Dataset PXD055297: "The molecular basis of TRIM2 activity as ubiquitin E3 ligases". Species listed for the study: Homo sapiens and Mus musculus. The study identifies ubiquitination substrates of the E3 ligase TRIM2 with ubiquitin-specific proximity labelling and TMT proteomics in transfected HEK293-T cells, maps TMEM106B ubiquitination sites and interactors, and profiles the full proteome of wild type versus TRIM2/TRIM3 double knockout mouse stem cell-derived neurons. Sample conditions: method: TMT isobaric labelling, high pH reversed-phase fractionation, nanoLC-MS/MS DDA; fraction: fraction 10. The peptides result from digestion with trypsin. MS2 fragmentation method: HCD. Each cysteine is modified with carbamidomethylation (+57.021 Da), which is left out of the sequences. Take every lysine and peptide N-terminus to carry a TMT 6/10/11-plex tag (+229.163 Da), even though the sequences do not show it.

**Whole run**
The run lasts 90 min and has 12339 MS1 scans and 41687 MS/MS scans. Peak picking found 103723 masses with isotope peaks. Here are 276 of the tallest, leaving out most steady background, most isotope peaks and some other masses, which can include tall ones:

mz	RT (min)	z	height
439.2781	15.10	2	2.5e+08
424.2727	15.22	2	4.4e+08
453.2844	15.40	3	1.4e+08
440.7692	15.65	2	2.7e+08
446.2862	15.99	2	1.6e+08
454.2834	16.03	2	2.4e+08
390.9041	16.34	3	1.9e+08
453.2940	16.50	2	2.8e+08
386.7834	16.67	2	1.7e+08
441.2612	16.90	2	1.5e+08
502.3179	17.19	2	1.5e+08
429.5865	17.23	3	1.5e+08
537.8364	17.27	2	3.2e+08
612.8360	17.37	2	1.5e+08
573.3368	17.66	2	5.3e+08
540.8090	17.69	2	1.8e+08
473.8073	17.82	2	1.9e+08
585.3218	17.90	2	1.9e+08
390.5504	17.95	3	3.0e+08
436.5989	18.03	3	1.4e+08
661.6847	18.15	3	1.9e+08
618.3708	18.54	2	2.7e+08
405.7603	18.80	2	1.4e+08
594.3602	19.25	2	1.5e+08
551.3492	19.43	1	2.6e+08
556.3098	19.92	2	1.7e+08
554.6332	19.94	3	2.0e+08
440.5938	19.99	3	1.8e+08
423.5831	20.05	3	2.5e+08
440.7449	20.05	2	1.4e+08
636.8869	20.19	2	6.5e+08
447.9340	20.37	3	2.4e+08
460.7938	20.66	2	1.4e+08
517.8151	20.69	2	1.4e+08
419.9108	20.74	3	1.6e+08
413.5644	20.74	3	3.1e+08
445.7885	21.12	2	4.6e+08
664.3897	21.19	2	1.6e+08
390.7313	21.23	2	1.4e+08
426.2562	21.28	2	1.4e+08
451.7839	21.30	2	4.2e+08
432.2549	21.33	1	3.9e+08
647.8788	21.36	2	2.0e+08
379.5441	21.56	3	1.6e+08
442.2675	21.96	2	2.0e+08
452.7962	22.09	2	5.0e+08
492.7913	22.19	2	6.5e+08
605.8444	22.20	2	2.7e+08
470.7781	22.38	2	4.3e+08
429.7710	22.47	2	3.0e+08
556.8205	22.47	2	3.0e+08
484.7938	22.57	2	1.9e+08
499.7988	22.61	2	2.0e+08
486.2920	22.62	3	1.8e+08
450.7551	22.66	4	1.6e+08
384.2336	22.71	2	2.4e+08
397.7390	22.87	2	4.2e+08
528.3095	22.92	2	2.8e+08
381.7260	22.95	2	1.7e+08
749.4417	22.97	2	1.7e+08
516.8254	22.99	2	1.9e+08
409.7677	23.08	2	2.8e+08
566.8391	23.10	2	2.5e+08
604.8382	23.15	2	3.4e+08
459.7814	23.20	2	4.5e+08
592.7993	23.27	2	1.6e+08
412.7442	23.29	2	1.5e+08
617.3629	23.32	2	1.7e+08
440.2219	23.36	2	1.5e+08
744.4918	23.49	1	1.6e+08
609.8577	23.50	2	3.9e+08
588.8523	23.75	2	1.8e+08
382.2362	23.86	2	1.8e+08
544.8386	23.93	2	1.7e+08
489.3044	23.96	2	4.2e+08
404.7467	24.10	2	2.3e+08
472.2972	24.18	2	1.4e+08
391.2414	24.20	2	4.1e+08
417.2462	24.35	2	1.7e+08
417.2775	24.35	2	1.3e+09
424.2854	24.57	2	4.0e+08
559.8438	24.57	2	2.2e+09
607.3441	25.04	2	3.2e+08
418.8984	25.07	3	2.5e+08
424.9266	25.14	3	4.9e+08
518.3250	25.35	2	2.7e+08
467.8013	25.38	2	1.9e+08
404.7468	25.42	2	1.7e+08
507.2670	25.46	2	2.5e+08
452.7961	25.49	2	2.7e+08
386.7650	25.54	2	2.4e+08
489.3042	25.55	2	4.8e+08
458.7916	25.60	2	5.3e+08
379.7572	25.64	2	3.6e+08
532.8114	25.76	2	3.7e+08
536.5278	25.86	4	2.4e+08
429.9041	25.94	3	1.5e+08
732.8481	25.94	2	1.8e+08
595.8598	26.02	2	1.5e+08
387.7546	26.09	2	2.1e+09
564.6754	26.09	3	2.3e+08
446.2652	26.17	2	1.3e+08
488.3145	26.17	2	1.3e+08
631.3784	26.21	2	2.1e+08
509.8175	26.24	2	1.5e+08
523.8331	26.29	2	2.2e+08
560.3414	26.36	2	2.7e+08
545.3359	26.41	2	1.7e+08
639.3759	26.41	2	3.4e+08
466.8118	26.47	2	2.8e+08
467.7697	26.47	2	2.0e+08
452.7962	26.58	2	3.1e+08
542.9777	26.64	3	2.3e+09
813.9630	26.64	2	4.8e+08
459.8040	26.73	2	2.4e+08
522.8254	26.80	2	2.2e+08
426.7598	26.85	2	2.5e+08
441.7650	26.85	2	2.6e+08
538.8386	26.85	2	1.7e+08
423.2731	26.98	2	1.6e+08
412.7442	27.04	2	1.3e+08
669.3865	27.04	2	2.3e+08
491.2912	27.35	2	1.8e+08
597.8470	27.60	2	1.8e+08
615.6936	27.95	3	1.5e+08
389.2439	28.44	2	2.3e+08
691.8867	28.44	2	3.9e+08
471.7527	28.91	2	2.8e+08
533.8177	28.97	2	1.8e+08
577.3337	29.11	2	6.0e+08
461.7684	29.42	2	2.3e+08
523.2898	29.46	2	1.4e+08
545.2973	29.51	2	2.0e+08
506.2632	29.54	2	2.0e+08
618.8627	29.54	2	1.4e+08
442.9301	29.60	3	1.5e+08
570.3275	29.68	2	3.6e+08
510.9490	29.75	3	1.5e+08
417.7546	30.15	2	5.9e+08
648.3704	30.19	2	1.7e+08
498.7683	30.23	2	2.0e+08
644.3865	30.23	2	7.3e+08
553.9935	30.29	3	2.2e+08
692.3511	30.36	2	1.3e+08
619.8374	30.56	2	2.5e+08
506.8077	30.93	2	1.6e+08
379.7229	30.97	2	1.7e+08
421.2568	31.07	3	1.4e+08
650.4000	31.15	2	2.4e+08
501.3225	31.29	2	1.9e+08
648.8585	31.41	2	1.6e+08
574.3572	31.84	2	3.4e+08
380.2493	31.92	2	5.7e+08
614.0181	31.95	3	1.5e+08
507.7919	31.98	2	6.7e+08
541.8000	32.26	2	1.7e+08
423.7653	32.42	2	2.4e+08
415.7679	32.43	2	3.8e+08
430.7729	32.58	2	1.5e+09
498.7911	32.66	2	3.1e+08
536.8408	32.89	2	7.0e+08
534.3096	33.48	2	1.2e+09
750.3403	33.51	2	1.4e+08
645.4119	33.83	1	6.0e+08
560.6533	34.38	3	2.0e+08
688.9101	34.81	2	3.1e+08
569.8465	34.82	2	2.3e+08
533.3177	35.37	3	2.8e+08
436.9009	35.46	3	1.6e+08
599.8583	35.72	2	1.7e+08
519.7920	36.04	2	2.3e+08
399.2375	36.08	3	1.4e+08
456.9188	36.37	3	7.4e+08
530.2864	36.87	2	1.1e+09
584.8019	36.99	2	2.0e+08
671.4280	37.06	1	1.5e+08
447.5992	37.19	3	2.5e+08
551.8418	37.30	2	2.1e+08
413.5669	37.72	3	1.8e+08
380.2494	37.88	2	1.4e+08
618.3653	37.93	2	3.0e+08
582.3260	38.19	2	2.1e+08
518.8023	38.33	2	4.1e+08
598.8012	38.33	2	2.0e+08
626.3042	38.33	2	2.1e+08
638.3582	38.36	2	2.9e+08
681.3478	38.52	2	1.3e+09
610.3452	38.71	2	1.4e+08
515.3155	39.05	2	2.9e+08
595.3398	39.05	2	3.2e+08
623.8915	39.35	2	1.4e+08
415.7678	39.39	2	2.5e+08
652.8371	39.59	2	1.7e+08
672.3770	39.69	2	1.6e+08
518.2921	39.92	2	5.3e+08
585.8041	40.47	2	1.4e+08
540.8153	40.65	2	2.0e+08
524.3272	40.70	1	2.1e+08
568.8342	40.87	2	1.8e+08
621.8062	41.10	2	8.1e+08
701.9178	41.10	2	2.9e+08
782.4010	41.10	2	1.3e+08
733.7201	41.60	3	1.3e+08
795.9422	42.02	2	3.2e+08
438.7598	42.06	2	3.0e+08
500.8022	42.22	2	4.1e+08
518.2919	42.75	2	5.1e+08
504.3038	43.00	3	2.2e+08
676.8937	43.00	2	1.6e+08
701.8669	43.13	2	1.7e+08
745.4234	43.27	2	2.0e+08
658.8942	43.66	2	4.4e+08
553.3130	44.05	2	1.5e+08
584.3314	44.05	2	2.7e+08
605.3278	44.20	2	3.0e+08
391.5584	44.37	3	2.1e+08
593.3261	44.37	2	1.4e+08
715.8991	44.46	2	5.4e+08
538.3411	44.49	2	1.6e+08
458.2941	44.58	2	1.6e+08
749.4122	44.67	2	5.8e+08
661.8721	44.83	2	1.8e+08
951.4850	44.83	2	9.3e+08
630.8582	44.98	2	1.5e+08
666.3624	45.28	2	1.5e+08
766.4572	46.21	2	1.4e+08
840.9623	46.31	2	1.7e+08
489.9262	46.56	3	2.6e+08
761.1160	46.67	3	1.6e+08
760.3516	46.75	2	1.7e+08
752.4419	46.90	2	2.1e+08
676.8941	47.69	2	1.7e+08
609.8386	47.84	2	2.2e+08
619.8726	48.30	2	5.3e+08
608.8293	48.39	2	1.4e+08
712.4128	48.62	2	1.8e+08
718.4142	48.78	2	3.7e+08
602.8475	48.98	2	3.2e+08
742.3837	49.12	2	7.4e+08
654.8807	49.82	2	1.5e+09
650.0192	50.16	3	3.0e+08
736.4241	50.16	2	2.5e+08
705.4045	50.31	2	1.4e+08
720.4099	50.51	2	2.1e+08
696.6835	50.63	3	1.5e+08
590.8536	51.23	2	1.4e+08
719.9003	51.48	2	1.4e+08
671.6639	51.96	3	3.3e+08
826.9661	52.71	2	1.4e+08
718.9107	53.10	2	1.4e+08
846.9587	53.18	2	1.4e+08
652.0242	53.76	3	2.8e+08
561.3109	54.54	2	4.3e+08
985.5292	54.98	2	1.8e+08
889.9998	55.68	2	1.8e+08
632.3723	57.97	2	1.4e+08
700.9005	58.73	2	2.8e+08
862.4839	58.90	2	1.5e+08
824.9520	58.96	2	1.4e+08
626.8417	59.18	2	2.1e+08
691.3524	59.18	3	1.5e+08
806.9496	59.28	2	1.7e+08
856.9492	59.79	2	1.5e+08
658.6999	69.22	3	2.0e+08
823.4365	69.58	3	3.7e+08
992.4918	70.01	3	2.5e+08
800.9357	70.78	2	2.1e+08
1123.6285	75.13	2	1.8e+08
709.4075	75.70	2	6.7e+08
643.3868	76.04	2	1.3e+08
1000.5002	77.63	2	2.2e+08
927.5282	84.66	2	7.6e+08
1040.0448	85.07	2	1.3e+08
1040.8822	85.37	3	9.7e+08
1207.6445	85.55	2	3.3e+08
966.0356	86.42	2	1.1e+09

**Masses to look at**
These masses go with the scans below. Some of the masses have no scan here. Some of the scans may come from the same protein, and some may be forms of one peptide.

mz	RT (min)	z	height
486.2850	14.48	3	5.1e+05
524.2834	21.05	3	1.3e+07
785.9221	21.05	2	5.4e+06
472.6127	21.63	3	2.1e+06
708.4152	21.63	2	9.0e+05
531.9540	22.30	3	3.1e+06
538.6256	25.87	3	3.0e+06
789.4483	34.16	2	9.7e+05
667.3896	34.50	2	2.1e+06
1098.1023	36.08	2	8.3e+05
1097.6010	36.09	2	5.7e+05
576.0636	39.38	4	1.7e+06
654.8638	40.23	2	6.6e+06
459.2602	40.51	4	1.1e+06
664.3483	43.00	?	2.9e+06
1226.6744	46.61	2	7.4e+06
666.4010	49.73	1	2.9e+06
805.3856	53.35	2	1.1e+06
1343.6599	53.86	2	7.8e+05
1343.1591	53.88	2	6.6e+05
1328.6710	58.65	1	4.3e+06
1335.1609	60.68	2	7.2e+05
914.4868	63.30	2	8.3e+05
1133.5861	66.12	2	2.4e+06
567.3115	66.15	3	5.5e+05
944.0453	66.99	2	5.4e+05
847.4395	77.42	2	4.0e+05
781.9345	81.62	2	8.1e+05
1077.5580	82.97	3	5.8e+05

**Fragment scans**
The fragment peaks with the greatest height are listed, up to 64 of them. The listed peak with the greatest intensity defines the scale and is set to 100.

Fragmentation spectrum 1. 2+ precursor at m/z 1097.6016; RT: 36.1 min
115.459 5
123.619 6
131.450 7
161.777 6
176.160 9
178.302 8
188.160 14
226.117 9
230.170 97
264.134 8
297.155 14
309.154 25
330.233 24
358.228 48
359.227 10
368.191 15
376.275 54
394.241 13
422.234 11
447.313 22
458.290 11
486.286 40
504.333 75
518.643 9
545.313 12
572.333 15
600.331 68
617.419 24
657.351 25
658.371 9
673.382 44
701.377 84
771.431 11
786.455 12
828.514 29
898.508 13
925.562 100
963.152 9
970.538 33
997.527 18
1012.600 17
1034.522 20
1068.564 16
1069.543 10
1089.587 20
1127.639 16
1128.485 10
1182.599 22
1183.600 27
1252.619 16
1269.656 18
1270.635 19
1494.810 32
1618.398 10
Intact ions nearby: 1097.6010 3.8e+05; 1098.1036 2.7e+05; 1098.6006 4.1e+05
Fragment annotation:
* 376.275 = y1+
* 447.313 = y2+
* 504.333 = y3+
* 617.419 = y4+
* 828.514 = y6+
* 925.562 = y7+
* 1012.600 = y8+
* 358.228 = b1+
* 486.286 = b2+
* 600.331 = b3+
* 701.377 = b4+
* 997.527 = b7+
* 1068.564 = b8+
* 1182.599 = b9+
* 1252.619 = b10-NH3+
* 330.233 = a1+
* 458.290 = a2+
* 572.333 = a3+
* 673.382 = a4+
* 226.117 = int PQ
* 297.155 = int PQA
* 309.154 = int PPN
* 368.191 = int PQAA
* 230.170 = cleaved tag
* 1183.600 = b9+ isotope
Best hit: QQNTPQAANSPPNIGAK
Estimated probability: 99%

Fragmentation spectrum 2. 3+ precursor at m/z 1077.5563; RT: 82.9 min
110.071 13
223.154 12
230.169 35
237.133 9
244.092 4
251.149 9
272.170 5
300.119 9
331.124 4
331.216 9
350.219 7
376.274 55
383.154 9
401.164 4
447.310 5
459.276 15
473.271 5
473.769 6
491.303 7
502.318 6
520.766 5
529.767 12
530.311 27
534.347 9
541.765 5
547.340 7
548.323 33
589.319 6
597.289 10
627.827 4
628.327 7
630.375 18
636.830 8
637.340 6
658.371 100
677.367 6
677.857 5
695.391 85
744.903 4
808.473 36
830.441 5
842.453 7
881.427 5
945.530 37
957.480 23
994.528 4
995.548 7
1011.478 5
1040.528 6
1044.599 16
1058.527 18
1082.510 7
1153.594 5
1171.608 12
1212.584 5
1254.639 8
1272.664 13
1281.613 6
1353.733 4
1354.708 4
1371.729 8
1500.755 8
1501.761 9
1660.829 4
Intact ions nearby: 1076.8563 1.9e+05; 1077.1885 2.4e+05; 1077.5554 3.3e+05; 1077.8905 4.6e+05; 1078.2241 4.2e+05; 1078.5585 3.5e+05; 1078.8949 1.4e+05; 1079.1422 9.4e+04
Fragment annotation:
* 376.274 = y1+
* 491.303 = y2+
* 548.323 = y3+
* 695.391 = y4+
* 808.473 = y5+
* 945.530 = y6+
* 473.271 = y6++
* 1044.599 = y7+
* 331.216 = b1+
* 459.276 = b2+
* 530.311 = b3+
* 658.371 = b4+
* 842.453 = b6+
* 957.480 = b7+
* 1058.527 = b8+
* 1171.608 = b9+
* 1272.664 = b10+
* 1371.729 = b11+
* 1500.755 = b12+
* 1040.528 = b8-H2O+
* 1153.594 = b9-H2O+
* 1254.639 = b10-H2O+
* 1354.708 = b11-NH3+
* 502.318 = a3+
* 630.375 = a4+
* 223.154 = int HI-CO
* 237.133 = int VH
* 244.092 = int DQ
* 251.149 = int HI
* 300.119 = int PSD
* 331.124 = int SDQ
* 350.219 = int IVH
* 401.164 = int PSDT
* 110.071 = imm(H)
* 230.169 = cleaved tag
* 473.769 = y6++ isotope
* 1501.761 = b12+ isotope
Best hit: TQAQPSDTLTVEAGDSDQIVHIFGDK
Estimated probability: 99%

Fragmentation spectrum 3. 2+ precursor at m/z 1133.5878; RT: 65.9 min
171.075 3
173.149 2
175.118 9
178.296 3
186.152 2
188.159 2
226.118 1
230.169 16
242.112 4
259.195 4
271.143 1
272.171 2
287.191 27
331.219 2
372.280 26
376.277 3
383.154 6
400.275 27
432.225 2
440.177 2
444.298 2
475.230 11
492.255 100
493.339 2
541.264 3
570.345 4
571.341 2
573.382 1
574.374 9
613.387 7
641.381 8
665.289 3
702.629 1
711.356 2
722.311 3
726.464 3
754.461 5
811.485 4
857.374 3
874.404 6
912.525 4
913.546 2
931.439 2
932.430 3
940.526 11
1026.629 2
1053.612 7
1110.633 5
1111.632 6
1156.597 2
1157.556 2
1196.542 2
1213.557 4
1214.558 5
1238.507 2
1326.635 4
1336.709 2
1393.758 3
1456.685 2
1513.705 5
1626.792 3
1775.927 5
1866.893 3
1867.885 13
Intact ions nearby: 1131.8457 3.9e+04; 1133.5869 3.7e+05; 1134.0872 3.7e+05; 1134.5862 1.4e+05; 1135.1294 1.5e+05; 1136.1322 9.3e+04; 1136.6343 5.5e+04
Fragment annotation: no assignments
Best hit: no reliable match

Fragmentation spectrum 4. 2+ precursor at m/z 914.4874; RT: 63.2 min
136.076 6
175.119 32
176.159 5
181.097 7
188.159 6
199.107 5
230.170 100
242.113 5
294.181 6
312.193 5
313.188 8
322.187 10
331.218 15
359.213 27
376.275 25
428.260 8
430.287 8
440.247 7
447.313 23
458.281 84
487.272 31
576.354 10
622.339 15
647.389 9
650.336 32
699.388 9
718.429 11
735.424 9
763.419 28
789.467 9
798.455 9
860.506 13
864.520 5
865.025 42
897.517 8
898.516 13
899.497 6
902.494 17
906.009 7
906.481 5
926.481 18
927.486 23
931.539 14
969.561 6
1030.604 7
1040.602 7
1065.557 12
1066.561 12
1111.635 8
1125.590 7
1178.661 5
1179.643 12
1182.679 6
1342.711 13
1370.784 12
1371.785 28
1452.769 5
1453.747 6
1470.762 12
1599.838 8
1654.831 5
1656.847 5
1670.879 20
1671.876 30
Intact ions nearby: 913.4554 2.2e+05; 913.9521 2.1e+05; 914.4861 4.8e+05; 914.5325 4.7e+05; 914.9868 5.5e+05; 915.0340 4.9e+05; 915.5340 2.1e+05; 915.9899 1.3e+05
Fragment annotation:
* 175.119 = y1+
* 902.494 = y8+
* 1065.557 = y9+
* 359.213 = b1+
* 487.272 = b2+
* 650.336 = b3+
* 763.419 = b4+
* 926.481 = b5+
* 331.218 = a1+
* 622.339 = a3+
* 735.424 = a4+
* 294.181 = int PTI-H2O
* 312.193 = int PTI
* 136.076 = imm(Y)
* 230.170 = cleaved tag
* 1066.561 = y9+ isotope
Best hit: EQYIYPTIVSTER
Estimated probability: 99%

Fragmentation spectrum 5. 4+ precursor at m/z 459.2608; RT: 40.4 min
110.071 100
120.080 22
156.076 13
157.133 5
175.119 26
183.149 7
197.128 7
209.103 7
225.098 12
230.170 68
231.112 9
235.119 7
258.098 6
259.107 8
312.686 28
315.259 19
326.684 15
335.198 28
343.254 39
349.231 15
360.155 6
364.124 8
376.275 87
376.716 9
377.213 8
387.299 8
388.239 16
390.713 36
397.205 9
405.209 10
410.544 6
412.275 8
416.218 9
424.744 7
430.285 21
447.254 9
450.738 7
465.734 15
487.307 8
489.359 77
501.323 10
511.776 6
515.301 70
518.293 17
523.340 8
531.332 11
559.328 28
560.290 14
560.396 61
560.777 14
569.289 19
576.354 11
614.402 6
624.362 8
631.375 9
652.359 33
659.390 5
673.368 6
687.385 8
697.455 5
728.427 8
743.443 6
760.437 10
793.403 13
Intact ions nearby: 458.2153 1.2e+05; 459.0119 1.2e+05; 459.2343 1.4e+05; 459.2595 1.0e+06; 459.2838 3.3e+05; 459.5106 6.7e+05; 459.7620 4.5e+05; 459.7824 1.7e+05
Fragment annotation: no assignments
Best hit: no peptide assigned

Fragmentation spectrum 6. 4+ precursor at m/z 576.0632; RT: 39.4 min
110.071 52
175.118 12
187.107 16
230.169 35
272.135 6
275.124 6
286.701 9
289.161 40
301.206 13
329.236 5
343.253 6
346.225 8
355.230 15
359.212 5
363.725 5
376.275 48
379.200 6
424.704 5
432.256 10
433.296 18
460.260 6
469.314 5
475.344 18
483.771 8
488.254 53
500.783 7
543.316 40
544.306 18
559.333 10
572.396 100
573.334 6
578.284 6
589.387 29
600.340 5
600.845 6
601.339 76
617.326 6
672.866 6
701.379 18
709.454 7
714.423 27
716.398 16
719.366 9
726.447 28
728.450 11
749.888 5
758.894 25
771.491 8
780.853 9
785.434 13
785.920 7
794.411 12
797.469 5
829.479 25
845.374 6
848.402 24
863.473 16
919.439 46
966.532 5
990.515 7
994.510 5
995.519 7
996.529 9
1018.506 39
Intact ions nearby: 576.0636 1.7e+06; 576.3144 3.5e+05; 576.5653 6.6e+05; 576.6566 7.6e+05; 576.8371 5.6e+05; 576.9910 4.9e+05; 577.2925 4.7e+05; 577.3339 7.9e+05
Fragment annotation:
* 376.275 = y1+
* 433.296 = y2+
* 589.387 = y4+
* 726.447 = y5+
* 363.725 = y5++
* 432.256 = y6++
* 500.783 = y7++
* 544.306 = y8++
* 600.845 = y9++
* 672.866 = y11++
* 701.379 = y12++
* 758.894 = y13++
* 794.411 = y14++
* 359.212 = b1+
* 488.254 = b2+
* 601.339 = b3+
* 714.423 = b4+
* 749.888 = y13-H2O++
* 460.260 = a2+
* 275.124 = int HH
* 110.071 = imm(H)
* 230.169 = cleaved tag
Best hit: EEILAN(deam)GGSLSHHHGVGK
Estimated probability: 99%

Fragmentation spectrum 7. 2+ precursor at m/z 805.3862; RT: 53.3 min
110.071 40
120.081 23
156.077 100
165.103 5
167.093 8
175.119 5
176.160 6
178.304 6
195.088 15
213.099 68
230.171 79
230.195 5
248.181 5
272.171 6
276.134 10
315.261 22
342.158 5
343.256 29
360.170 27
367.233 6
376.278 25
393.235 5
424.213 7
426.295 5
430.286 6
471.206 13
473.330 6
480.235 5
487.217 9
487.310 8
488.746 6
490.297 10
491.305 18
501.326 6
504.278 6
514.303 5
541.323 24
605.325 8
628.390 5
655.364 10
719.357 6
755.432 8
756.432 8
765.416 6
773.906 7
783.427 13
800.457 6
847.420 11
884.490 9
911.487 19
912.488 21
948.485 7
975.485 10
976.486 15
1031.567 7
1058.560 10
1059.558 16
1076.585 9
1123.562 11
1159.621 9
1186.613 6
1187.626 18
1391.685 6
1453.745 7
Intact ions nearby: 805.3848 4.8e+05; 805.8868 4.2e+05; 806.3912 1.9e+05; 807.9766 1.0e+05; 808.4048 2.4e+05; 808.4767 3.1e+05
Fragment annotation:
* 156.077 = y1+
* 213.099 = y2+
* 360.170 = y3+
* 343.256 = b1+
* 490.297 = b2+
* 605.325 = b3+
* 719.357 = b4+
* 847.420 = b5+
* 975.485 = b6+
* 195.088 = y2-H2O+
* 342.158 = y3-H2O+
* 471.206 = y4-NH3+
* 426.295 = b2-CH4SO+
* 541.323 = b3-CH4SO+
* 655.364 = b4-CH4SO+
* 783.427 = b5-CH4SO+
* 911.487 = b6-CH4SO+
* 1058.560 = b7-CH4SO+
* 1186.613 = b8-CH4SO+
* 315.261 = a1+
* 276.134 = int QF
* 110.071 = imm(H)
* 120.081 = imm(F)
* 230.171 = cleaved tag
* 912.488 = b6-CH4SO+ isotope
Best hit: LM(ox)DNQQFQFGH
Estimated probability: 99%

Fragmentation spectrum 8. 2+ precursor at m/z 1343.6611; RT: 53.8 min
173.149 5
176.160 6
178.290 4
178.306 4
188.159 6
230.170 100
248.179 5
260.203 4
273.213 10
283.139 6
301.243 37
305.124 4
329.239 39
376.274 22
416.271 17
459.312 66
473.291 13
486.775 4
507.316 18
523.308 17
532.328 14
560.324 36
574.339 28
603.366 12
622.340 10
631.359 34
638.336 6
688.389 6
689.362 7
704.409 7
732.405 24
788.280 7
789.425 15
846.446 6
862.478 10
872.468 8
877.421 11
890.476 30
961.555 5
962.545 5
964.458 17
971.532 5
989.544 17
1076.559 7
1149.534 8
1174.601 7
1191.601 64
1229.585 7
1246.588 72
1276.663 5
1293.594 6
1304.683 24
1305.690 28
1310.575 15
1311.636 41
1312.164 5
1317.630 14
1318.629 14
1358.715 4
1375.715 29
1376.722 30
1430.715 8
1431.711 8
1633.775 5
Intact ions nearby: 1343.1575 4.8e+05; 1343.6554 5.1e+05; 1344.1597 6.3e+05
Fragment annotation:
* 376.274 = y1+
* 523.308 = y2+
* 638.336 = y3+
* 1310.575 = y10+
* 329.239 = b1+
* 416.271 = b2+
* 473.291 = b3+
* 560.324 = b4+
* 631.359 = b5+
* 732.405 = b6+
* 789.425 = b7+
* 890.476 = b8+
* 989.544 = b9+
* 1191.601 = b11+
* 1304.683 = b12+
* 1375.715 = b13+
* 459.312 = y2-CH4SO+
* 574.339 = y3-CH4SO+
* 689.362 = y4-CH4SO+
* 877.421 = y6-CH4SO+
* 964.458 = y7-CH4SO+
* 1149.534 = y9-CH4SO+
* 1246.588 = y10-CH4SO+
* 1317.630 = y11-CH4SO+
* 1430.715 = y12-CH4SO+
* 872.468 = b8-H2O+
* 971.532 = b9-H2O+
* 301.243 = a1+
* 532.328 = a4+
* 603.366 = a5+
* 704.409 = a6+
* 862.478 = a8+
* 283.139 = int PGQ
* 230.170 = cleaved tag
* 1305.690 = b12+ isotope
* 1318.629 = y11-CH4SO+ isotope
* 1376.722 = b13+ isotope
* 1431.711 = y12-CH4SO+ isotope
Best hit: VSGSATGTVSDLAPGQSGMDDM(ox)K at M+1
Estimated probability: 50%
Alternative assignments: VSGSATGTVSDLAPGQSGM(ox)DDMK at M+1 (prob. 30%); VSGSATGTVSDLAP(ox)GQSGMDDMK at M+1 (prob. 15%)
The fragments leave the site open.

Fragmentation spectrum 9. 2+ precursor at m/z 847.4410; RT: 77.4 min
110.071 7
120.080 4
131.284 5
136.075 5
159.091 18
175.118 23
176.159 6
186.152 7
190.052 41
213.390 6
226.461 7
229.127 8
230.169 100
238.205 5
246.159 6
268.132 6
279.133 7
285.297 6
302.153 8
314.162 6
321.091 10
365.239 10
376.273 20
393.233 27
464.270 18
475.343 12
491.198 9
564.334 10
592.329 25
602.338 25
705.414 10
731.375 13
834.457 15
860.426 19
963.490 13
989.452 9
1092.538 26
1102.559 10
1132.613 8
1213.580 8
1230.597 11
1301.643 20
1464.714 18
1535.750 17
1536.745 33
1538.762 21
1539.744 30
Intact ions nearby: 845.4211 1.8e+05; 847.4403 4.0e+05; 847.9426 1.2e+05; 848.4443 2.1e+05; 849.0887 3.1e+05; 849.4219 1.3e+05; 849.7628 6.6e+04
Fragment annotation:
* 175.118 = y1+
* 246.159 = y2+
* 602.338 = y5+
* 731.375 = y6+
* 860.426 = y7+
* 989.452 = y8+
* 1102.559 = y9+
* 1230.597 = y10+
* 1301.643 = y11+
* 393.233 = b1+
* 464.270 = b2+
* 592.329 = b3+
* 705.414 = b4+
* 834.457 = b5+
* 963.490 = b6+
* 1092.538 = b7+
* 229.127 = y2-NH3+
* 1213.580 = y10-NH3+
* 365.239 = a1+
* 564.334 = a3+
* 136.075 = imm(Y)
* 159.091 = imm(W)
* 230.169 = cleaved tag
Best hit: YAQLEEEWGLAR
Estimated probability: 99%

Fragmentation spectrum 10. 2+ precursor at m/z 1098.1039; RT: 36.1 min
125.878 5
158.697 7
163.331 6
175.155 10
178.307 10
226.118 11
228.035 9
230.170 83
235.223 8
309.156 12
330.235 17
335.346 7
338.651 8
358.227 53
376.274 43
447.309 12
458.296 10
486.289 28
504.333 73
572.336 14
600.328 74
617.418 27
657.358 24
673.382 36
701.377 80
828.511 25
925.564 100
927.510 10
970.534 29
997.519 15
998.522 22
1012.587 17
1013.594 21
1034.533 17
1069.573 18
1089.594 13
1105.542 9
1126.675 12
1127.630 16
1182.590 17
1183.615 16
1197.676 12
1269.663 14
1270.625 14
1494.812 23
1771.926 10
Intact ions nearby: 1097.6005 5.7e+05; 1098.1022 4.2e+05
Fragment annotation:
* 376.274 = y1+
* 447.309 = y2+
* 504.333 = y3+
* 617.418 = y4+
* 828.511 = y6+
* 925.564 = y7+
* 1012.587 = y8+
* 1197.676 = y10+
* 358.227 = b1+
* 486.289 = b2+
* 600.328 = b3+
* 701.377 = b4+
* 997.519 = b7+
* 1182.590 = b9+
* 330.235 = a1+
* 458.296 = a2+
* 572.336 = a3+
* 673.382 = a4+
* 226.118 = int PQ
* 309.156 = int PPN
* 230.170 = cleaved tag
* 998.522 = b7+ isotope
* 1013.594 = y8+ isotope
Best hit: QQNTPQAANSPPNIGAK at M+1
Estimated probability: 98%

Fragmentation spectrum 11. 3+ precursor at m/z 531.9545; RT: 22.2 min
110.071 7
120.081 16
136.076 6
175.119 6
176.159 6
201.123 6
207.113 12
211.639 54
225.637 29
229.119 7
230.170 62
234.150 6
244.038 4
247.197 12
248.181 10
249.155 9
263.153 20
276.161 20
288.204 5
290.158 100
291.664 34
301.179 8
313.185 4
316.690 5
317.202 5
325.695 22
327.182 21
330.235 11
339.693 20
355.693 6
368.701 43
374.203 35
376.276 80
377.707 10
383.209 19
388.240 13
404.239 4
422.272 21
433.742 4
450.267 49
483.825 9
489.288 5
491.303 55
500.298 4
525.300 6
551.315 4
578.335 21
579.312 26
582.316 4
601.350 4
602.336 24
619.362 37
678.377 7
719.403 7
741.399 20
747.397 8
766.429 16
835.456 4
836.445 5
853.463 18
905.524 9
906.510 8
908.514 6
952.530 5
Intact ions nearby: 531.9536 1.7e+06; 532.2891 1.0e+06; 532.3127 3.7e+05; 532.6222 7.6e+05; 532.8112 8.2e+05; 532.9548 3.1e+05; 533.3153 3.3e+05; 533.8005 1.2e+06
Fragment annotation:
* 376.276 = y1+
* 491.303 = y2+
* 578.335 = y3+
* 741.399 = y4+
* 317.202 = b1+
* 388.240 = b2+
* 525.300 = b3+
* 263.153 = b3++
* 582.316 = b4+
* 291.664 = b4++
* 327.182 = b5++
* 377.707 = b6++
* 368.701 = b6-H2O++
* 835.456 = b7-H2O+
* 110.071 = imm(H)
* 136.076 = imm(Y)
* 230.170 = cleaved tag
Best hit: SAHGATVYSDK
Estimated probability: 90%

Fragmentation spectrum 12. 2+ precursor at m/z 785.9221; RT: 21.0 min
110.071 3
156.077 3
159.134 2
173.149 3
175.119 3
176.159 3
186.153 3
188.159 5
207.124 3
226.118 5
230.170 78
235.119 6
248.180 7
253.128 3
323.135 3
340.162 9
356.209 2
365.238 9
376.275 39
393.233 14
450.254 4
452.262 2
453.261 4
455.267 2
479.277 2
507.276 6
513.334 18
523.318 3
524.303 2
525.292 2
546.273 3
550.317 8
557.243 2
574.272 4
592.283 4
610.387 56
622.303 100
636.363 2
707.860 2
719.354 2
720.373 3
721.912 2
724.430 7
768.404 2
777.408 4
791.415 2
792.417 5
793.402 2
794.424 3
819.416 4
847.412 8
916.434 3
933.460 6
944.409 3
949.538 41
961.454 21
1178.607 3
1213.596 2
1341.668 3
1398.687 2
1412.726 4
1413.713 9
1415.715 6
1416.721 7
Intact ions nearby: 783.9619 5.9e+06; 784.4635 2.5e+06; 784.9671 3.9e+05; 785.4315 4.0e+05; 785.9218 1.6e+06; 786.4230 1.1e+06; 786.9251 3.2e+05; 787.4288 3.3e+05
Fragment annotation:
* 376.275 = y1+
* 513.334 = y2+
* 610.387 = y3+
* 724.430 = y4+
* 949.538 = y6+
* 1178.607 = y9+
* 393.233 = b1+
* 450.254 = b2+
* 507.276 = b3+
* 622.303 = b4+
* 719.354 = b5+
* 847.412 = b6+
* 961.454 = b7+
* 365.238 = a1+
* 479.277 = a3+
* 819.416 = a6+
* 933.460 = a7+
* 777.408 = precursor-NH3++
* 207.124 = int PH-CO
* 226.118 = int PQ
* 235.119 = int PH
* 340.162 = int PQN
* 574.272 = int PQNPH
* 110.071 = imm(H)
* 230.170 = cleaved tag
Best hit: YGGDPQNPHK
Estimated probability: 99%

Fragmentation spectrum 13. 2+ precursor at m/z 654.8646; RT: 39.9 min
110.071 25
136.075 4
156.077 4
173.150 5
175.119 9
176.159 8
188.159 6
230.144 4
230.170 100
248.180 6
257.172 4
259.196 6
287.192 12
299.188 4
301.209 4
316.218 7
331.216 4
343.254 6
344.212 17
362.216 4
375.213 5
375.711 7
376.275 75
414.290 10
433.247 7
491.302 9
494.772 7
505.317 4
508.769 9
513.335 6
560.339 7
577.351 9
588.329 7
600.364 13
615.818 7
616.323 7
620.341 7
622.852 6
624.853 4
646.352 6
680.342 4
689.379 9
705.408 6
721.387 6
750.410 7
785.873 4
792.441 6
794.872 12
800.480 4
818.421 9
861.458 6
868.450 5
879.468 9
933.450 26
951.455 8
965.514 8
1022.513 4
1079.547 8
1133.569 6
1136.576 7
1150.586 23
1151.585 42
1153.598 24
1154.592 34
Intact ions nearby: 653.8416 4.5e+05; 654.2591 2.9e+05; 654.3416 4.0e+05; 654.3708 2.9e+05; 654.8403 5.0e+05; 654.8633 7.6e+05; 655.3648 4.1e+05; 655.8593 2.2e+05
Fragment annotation:
* 376.275 = y1+
* 491.302 = y2+
* 620.341 = y3+
* 721.387 = y4+
* 868.450 = y5+
* 965.514 = y6+
* 287.192 = b1+
* 344.212 = b2+
* 588.329 = b4+
* 689.379 = b5+
* 818.421 = b6+
* 933.450 = b7+
* 259.196 = a1+
* 316.218 = a2+
* 560.339 = a4+
* 646.352 = precursor-NH3++
* 230.170 = cleaved tag
Best hit: GGPFTEDK
Estimated probability: 99%

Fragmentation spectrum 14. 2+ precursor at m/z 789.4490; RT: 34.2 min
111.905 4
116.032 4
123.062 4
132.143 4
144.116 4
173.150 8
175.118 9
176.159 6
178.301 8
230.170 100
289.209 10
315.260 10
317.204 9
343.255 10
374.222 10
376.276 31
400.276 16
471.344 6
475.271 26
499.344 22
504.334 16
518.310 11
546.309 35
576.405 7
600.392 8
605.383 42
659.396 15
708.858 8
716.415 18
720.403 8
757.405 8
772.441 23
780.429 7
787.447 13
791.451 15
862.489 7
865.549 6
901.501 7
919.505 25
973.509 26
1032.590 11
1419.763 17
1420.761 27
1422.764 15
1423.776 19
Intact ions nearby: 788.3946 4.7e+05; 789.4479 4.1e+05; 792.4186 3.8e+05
Fragment annotation:
* 376.276 = y1+
* 504.334 = y3+
* 605.383 = y4+
* 720.403 = y5+
* 791.451 = y6+
* 862.489 = y7+
* 919.505 = y8+
* 1032.590 = y9+
* 317.204 = b1+
* 374.222 = b2+
* 475.271 = b3+
* 546.309 = b4+
* 659.396 = b5+
* 716.415 = b6+
* 787.447 = b7+
* 973.509 = b9+
* 901.501 = y8-H2O+
* 289.209 = a1+
* 518.310 = a4+
* 780.429 = precursor-H2O++
* 230.170 = cleaved tag
Best hit: SGTALGAADTGAK
Estimated probability: 99%

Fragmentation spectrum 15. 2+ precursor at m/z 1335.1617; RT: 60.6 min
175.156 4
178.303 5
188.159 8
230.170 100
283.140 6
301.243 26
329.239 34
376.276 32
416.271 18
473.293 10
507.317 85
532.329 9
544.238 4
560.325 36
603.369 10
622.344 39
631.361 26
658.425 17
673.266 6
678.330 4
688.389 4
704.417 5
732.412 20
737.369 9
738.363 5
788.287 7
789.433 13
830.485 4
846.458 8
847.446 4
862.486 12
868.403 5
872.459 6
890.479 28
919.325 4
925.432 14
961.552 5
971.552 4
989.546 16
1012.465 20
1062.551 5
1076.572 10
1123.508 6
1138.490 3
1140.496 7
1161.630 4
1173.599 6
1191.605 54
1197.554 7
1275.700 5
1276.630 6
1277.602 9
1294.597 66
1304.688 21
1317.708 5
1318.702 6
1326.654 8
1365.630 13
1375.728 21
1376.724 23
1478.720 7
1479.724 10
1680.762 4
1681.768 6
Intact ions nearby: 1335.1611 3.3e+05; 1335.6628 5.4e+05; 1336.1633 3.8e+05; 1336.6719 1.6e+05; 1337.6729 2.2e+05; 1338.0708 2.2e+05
Fragment annotation:
* 376.276 = y1+
* 507.317 = y2+
* 622.344 = y3+
* 737.369 = y4+
* 868.403 = y5+
* 925.432 = y6+
* 1012.465 = y7+
* 1197.554 = y9+
* 1294.597 = y10+
* 1365.630 = y11+
* 1478.720 = y12+
* 329.239 = b1+
* 416.271 = b2+
* 473.293 = b3+
* 560.325 = b4+
* 631.361 = b5+
* 732.412 = b6+
* 789.433 = b7+
* 890.479 = b8+
* 989.546 = b9+
* 1076.572 = b10+
* 1191.605 = b11+
* 1304.688 = b12+
* 1375.728 = b13+
* 1173.599 = b11-H2O+
* 301.243 = a1+
* 532.329 = a4+
* 603.369 = a5+
* 704.417 = a6+
* 862.486 = a8+
* 961.552 = a9+
* 1326.654 = precursor-NH3++
* 283.140 = int PGQ
* 230.170 = cleaved tag
* 1376.724 = b13+ isotope
* 1479.724 = y12+ isotope
Best hit: VSGSATGTVSDLAPGQSGMDDMK
Estimated probability: 99%

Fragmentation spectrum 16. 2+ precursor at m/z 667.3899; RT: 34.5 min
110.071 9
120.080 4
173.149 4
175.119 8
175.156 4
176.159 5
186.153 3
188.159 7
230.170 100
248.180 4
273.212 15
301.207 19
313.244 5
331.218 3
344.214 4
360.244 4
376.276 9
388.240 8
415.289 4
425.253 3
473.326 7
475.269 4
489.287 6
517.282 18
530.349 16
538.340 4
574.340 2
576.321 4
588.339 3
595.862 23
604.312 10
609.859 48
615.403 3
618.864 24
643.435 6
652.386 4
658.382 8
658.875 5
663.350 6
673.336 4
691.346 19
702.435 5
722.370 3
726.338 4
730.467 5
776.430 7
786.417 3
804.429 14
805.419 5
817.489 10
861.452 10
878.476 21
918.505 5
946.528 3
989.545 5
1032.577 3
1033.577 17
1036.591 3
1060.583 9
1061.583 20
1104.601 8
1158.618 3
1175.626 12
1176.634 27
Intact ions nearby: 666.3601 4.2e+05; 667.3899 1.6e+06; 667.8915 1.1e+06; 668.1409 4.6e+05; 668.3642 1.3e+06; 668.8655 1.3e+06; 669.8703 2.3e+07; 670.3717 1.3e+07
Fragment annotation:
* 473.326 = y2+
* 530.349 = y3+
* 643.435 = y4+
* 730.467 = y5+
* 1033.577 = y8+
* 301.207 = b1+
* 388.240 = b2+
* 517.282 = b3+
* 604.312 = b4+
* 691.346 = b5+
* 804.429 = b6+
* 861.452 = b7+
* 609.859 = b8++
* 673.336 = b5-H2O+
* 786.417 = b6-H2O+
* 273.212 = a1+
* 360.244 = a2+
* 489.287 = a3+
* 576.321 = a4+
* 663.350 = a5+
* 776.430 = a6+
* 658.382 = precursor-H2O++
* 658.875 = precursor-NH3++
* 615.403 = int SLGK
* 230.170 = cleaved tag
Best hit: ASESSLGKP
Estimated probability: 99%

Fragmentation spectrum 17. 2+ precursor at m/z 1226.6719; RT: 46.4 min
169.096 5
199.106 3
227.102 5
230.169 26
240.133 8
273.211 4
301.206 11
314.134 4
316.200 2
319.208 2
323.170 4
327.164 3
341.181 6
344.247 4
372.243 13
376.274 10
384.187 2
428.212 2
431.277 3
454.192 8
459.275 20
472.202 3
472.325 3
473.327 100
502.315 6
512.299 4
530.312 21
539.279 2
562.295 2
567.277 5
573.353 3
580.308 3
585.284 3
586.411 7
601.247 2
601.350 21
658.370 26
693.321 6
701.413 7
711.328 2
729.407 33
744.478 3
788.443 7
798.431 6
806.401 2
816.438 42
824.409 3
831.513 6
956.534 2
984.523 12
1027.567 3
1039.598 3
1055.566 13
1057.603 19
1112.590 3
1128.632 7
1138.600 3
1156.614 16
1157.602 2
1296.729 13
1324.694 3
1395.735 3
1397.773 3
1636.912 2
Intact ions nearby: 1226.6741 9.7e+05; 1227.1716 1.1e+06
Fragment annotation:
* 376.274 = y1+
* 473.327 = y2+
* 586.411 = y3+
* 744.478 = y5+
* 831.513 = y6+
* 1057.603 = y8+
* 1128.632 = y9+
* 1296.729 = y11+
* 1397.773 = y12+
* 1636.912 = y15+
* 301.206 = b1+
* 372.243 = b2+
* 459.275 = b3+
* 530.312 = b4+
* 601.350 = b5+
* 658.370 = b6+
* 729.407 = b7+
* 816.438 = b8+
* 984.523 = b10+
* 1055.566 = b11+
* 1156.614 = b12+
* 1324.694 = b14+
* 1395.735 = b15+
* 1039.598 = y8-H2O+
* 512.299 = b4-H2O+
* 798.431 = b8-H2O+
* 1138.600 = b12-H2O+
* 273.211 = a1+
* 344.247 = a2+
* 431.277 = a3+
* 502.315 = a4+
* 573.353 = a5+
* 701.413 = a7+
* 788.443 = a8+
* 956.534 = a10+
* 1027.567 = a11+
* 169.096 = int PA
* 199.106 = int TP
* 227.102 = int PE
* 240.133 = int PAA
* 314.134 = int PES
* 327.164 = int ASPA
* 341.181 = int PAAT
* 472.202 = int PESGT
* 585.284 = int PESGTI
* 230.169 = cleaved tag
Best hit: AASAAGASPAATPAAPESGTIPK
Estimated probability: 99%

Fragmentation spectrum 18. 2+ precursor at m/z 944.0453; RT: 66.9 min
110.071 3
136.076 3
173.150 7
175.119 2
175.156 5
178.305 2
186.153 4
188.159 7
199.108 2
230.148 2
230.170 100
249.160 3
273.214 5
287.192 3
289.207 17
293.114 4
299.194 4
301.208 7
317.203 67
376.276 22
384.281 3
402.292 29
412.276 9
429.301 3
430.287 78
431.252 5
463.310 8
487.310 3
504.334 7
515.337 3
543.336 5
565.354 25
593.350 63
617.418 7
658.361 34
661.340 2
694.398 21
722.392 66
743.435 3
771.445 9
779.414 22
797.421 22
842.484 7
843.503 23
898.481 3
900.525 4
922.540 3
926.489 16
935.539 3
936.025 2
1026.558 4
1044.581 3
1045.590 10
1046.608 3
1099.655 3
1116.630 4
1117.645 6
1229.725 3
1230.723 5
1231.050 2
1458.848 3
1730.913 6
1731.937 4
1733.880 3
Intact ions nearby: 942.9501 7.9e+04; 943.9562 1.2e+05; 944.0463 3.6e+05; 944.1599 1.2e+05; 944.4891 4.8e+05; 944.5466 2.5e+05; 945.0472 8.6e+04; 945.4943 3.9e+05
Fragment annotation:
* 376.276 = y1+
* 504.334 = y2+
* 617.418 = y3+
* 843.503 = y5+
* 1116.630 = y8+
* 1229.725 = y9+
* 301.208 = b1+
* 543.336 = b3+
* 658.361 = b4+
* 771.445 = b5+
* 842.484 = b6+
* 1044.581 = b8+
* 487.310 = y2-NH3+
* 1026.558 = b8-H2O+
* 273.214 = a1+
* 515.337 = a3+
* 935.539 = precursor-NH3++
* 230.170 = cleaved tag
Best hit: AELDIATTPELQK
Estimated probability: 99%

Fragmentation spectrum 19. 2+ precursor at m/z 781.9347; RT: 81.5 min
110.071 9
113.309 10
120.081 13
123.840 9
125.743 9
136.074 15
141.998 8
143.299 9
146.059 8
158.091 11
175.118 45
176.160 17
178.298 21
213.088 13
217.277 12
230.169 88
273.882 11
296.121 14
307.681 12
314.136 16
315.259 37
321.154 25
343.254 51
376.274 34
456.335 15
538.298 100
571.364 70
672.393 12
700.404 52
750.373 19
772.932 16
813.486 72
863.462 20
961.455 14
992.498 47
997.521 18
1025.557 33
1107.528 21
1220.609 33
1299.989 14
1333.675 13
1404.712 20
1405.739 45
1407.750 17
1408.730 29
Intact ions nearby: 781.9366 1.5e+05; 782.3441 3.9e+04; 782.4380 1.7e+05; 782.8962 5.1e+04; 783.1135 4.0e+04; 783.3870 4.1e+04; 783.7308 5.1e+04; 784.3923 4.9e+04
Fragment annotation:
* 175.118 = y1+
* 538.298 = y4+
* 750.373 = y6+
* 863.462 = y7+
* 992.498 = y8+
* 1107.528 = y9+
* 1220.609 = y10+
* 343.254 = b1+
* 456.335 = b2+
* 571.364 = b3+
* 700.404 = b4+
* 813.486 = b5+
* 1025.557 = b7+
* 158.091 = y1-NH3+
* 321.154 = y2-NH3+
* 315.259 = a1+
* 772.932 = precursor-H2O++
* 213.088 = int PD
* 136.074 = imm(Y)
* 230.169 = cleaved tag
Best hit: LLDELPDTVYR
Estimated probability: 99%

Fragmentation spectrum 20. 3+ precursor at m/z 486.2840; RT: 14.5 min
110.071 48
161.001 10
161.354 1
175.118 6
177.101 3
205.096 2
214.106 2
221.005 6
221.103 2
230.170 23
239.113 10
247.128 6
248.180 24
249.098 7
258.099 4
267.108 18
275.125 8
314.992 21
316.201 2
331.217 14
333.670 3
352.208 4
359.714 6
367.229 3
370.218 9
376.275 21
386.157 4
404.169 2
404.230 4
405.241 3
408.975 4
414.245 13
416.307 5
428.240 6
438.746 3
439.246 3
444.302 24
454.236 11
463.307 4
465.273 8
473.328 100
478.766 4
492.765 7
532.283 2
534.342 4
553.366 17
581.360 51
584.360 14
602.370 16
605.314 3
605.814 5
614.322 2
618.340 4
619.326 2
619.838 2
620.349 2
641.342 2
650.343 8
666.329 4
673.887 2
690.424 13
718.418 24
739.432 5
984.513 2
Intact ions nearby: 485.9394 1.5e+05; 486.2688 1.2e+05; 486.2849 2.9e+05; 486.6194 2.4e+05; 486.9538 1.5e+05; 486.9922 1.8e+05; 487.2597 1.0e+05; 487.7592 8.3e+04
Fragment annotation:
* 376.275 = y1+
* 473.328 = y2+
* 602.370 = y3+
* 739.432 = y4+
* 370.218 = y4++
* 438.746 = y5++
* 331.217 = b1+
* 444.302 = b2+
* 581.360 = b3+
* 718.418 = b4+
* 359.714 = b4++
* 428.240 = b5++
* 984.513 = b6+
* 492.765 = b6++
* 584.360 = y3-H2O+
* 532.283 = b7-H2O++
* 416.307 = a2+
* 553.366 = a3+
* 690.424 = a4+
* 239.113 = int HE-CO
* 247.128 = int HH-CO
* 249.098 = int HE-H2O
* 267.108 = int HE
* 275.125 = int HH
* 386.157 = int HHE-H2O
* 404.169 = int HHE
* 110.071 = imm(H)
* 230.170 = cleaved tag
* 439.246 = y5++ isotope
Best hit: TIHHHEPK
Estimated probability: 99%

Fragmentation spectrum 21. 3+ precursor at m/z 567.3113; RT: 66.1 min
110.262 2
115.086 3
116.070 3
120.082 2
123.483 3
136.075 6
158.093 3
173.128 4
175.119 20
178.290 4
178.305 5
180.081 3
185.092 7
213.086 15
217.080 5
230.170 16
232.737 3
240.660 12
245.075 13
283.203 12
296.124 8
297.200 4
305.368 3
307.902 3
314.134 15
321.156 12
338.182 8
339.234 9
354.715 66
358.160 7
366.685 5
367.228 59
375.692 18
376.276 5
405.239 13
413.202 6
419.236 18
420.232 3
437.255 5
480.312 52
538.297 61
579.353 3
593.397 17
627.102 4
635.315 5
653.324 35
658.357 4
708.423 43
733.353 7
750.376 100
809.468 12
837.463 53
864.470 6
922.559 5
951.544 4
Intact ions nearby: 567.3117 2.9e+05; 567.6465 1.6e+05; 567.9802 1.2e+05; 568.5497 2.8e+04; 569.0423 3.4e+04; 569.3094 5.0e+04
Against scan 19, this peptide measures about 137.06 Da heavier. The peaks in common include scan 19's y1+, y4+ and y6+. Shifted by that mass: that scan's b1+ to 480.312 (b2+ here), b2+ to 593.397 (b3+ here), b3+ to 708.423 (b4+ here), b4+ to 837.463 (b5+ here).
Fragment annotation:
* 175.119 = y1+
* 338.182 = y2+
* 538.297 = y4+
* 653.324 = y5+
* 750.376 = y6+
* 375.692 = y6++
* 367.228 = b1+
* 480.312 = b2+
* 240.660 = b2++
* 593.397 = b3+
* 297.200 = b3++
* 708.423 = b4+
* 354.715 = b4++
* 837.463 = b5+
* 419.236 = b5++
* 158.093 = y1-NH3+
* 321.156 = y2-NH3+
* 635.315 = y5-H2O+
* 733.353 = y6-NH3+
* 366.685 = y6-H2O++
* 339.234 = a1+
* 809.468 = a5+
* 185.092 = int PD-CO
* 213.086 = int PD
* 217.080 = int DT
* 245.075 = int DE
* 296.124 = int PDT-H2O
* 314.134 = int PDT
* 358.160 = int LDE
* 413.202 = int PDTV
* 136.075 = imm(Y)
* 230.170 = cleaved tag
Best hit: HLLDELPDTVYR
Estimated probability: 99%

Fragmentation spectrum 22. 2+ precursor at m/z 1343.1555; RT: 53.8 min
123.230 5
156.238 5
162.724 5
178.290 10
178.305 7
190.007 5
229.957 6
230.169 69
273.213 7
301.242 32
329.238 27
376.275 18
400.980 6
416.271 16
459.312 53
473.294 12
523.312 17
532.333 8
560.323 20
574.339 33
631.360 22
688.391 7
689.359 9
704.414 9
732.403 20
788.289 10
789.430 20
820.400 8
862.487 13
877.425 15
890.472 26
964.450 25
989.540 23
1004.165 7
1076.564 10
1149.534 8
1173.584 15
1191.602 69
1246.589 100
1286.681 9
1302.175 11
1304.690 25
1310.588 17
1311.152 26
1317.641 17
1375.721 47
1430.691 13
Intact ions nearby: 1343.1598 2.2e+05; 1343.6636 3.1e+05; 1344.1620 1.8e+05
Against scan 15, the neutral mass is about 15.99 Da heavier. Recurring here: scan 15's b7+, b8+, b9+, b10+, b11+, b12+, b13+ and y1+. Shifted by that mass: that scan's y2+ to 523.312, y10+ to 1310.588.
Fragment annotation:
* 376.275 = y1+
* 523.312 = y2+
* 1310.588 = y10+
* 329.238 = b1+
* 416.271 = b2+
* 473.294 = b3+
* 560.323 = b4+
* 631.360 = b5+
* 732.403 = b6+
* 789.430 = b7+
* 890.472 = b8+
* 989.540 = b9+
* 1076.564 = b10+
* 1191.602 = b11+
* 1304.690 = b12+
* 1375.721 = b13+
* 459.312 = y2-CH4SO+
* 574.339 = y3-CH4SO+
* 820.400 = y5-CH4SO+
* 877.425 = y6-CH4SO+
* 1149.534 = y9-CH4SO+
* 1246.589 = y10-CH4SO+
* 1173.584 = b11-H2O+
* 1286.681 = b12-H2O+
* 301.242 = a1+
* 704.414 = a6+
* 862.487 = a8+
* 1311.152 = precursor-CH4SO++
* 230.169 = cleaved tag
Best hit: VSGSATGTVSDLAPGQSGMDDM(ox)K
Estimated probability: 98%

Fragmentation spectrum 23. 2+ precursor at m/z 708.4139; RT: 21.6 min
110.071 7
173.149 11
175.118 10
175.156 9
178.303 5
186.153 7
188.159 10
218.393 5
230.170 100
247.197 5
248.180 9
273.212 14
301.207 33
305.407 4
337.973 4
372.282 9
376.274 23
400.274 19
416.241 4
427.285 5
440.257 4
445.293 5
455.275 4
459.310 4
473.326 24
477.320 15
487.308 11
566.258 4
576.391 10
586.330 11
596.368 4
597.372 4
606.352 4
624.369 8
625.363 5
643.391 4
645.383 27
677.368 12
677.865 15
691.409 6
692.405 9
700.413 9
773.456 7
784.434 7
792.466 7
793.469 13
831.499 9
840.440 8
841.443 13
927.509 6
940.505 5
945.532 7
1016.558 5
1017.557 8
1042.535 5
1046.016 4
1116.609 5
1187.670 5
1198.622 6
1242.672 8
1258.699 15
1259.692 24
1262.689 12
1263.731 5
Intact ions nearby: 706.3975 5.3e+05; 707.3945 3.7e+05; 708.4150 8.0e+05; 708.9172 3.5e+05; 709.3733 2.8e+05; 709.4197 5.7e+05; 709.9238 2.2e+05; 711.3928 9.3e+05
Fragment annotation:
* 376.274 = y1+
* 477.320 = y2+
* 576.391 = y3+
* 691.409 = y4+
* 792.466 = y5+
* 1016.558 = y7+
* 301.207 = b1+
* 400.274 = b2+
* 487.308 = b3+
* 624.369 = b4+
* 840.440 = b6+
* 606.352 = b4-H2O+
* 273.212 = a1+
* 372.282 = a2+
* 459.310 = a3+
* 596.368 = a4+
* 110.071 = imm(H)
* 230.170 = cleaved tag
Best hit: AVSHTDVTK
Estimated probability: 99%

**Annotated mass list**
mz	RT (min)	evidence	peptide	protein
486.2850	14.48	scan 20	TIHHHEPK	Arid4a
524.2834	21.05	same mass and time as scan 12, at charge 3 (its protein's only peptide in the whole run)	YGGDPQNPHK	Mrpl30 (rests on one peptide)
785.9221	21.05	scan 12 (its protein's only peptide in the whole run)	YGGDPQNPHK	Mrpl30 (rests on one peptide)
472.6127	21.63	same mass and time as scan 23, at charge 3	AVSHTDVTK	Kdm3a
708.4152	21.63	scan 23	AVSHTDVTK	Kdm3a
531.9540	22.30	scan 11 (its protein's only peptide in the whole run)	SAHGATVYSDK	Lztr1 (rests on one peptide)
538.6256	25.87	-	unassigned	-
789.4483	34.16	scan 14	SGTALGAADTGAK	Pus1
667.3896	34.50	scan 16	ASESSLGKP	Kdm3a
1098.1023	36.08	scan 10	QQNTPQAANSPPNIGAK at M+1	Kdm3a
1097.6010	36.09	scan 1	QQNTPQAANSPPNIGAK	Kdm3a
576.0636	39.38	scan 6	EEILAN(deam)GGSLSHHHGVGK	Agps
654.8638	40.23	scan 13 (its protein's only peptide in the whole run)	GGPFTEDK	Slc15a4 (rests on one peptide)
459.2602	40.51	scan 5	unassigned	-
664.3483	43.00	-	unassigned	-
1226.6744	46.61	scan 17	AASAAGASPAATPAAPESGTIPK	Agps
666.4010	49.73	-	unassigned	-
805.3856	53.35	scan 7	LM(ox)DNQQFQFGH	Agps
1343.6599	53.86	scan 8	VSGSATGTVSDLAPGQSGMDDM(ox)K at M+1 (site uncertain)	Xab2
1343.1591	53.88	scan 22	VSGSATGTVSDLAPGQSGMDDM(ox)K	Xab2
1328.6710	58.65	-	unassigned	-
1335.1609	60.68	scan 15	VSGSATGTVSDLAPGQSGMDDMK	Xab2
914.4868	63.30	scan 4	EQYIYPTIVSTER	Pus1
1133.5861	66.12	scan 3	unassigned	-
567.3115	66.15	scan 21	HLLDELPDTVYR	Huwe1
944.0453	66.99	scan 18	AELDIATTPELQK	Kdm3a
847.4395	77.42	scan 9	YAQLEEEWGLAR	Xab2
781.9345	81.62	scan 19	LLDELPDTVYR	Huwe1
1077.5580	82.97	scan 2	TQAQPSDTLTVEAGDSDQIVHIFGDK	Arid4a

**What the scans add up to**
- Scans 1, 10, 16, 18 and 23: 4 peptides of Lysine-specific demethylase 3A (Kdm3a, Q6PCM1). These scans cover residues 50-58, 316-332, 427-439 and 1315-1323 of its 1323 residues.
- Scans 2 and 20: 2 peptides of AT-rich interactive domain-containing protein 4A (Arid4a, F8VPQ2). These scans cover residues 409-416 and 754-779 of its 1261 residues.
- Scans 4 and 14: 2 peptides of Pseudouridylate synthase 1 homolog (Pus1, Q9WU56). These scans cover residues 366-378 and 396-408 of its 423 residues.
- Scans 6, 7 and 17: 3 peptides of Alkyldihydroxyacetonephosphate synthase, peroxisomal (Agps, Q8C0I1). These scans cover residues 50-72, 407-417 and 591-608 of its 645 residues.
- Scans 8, 9, 15 and 22: 2 peptides of Pre-mRNA-splicing factor SYF1 (Xab2, Q9DCD2). These scans cover residues 599-610 and 748-770 of its 855 residues.
- Scans 19 and 21: 2 peptides of E3 ubiquitin-protein ligase HUWE1 (Huwe1, Q7TMY8). These scans cover residues 1449-1460 of its 4377 residues.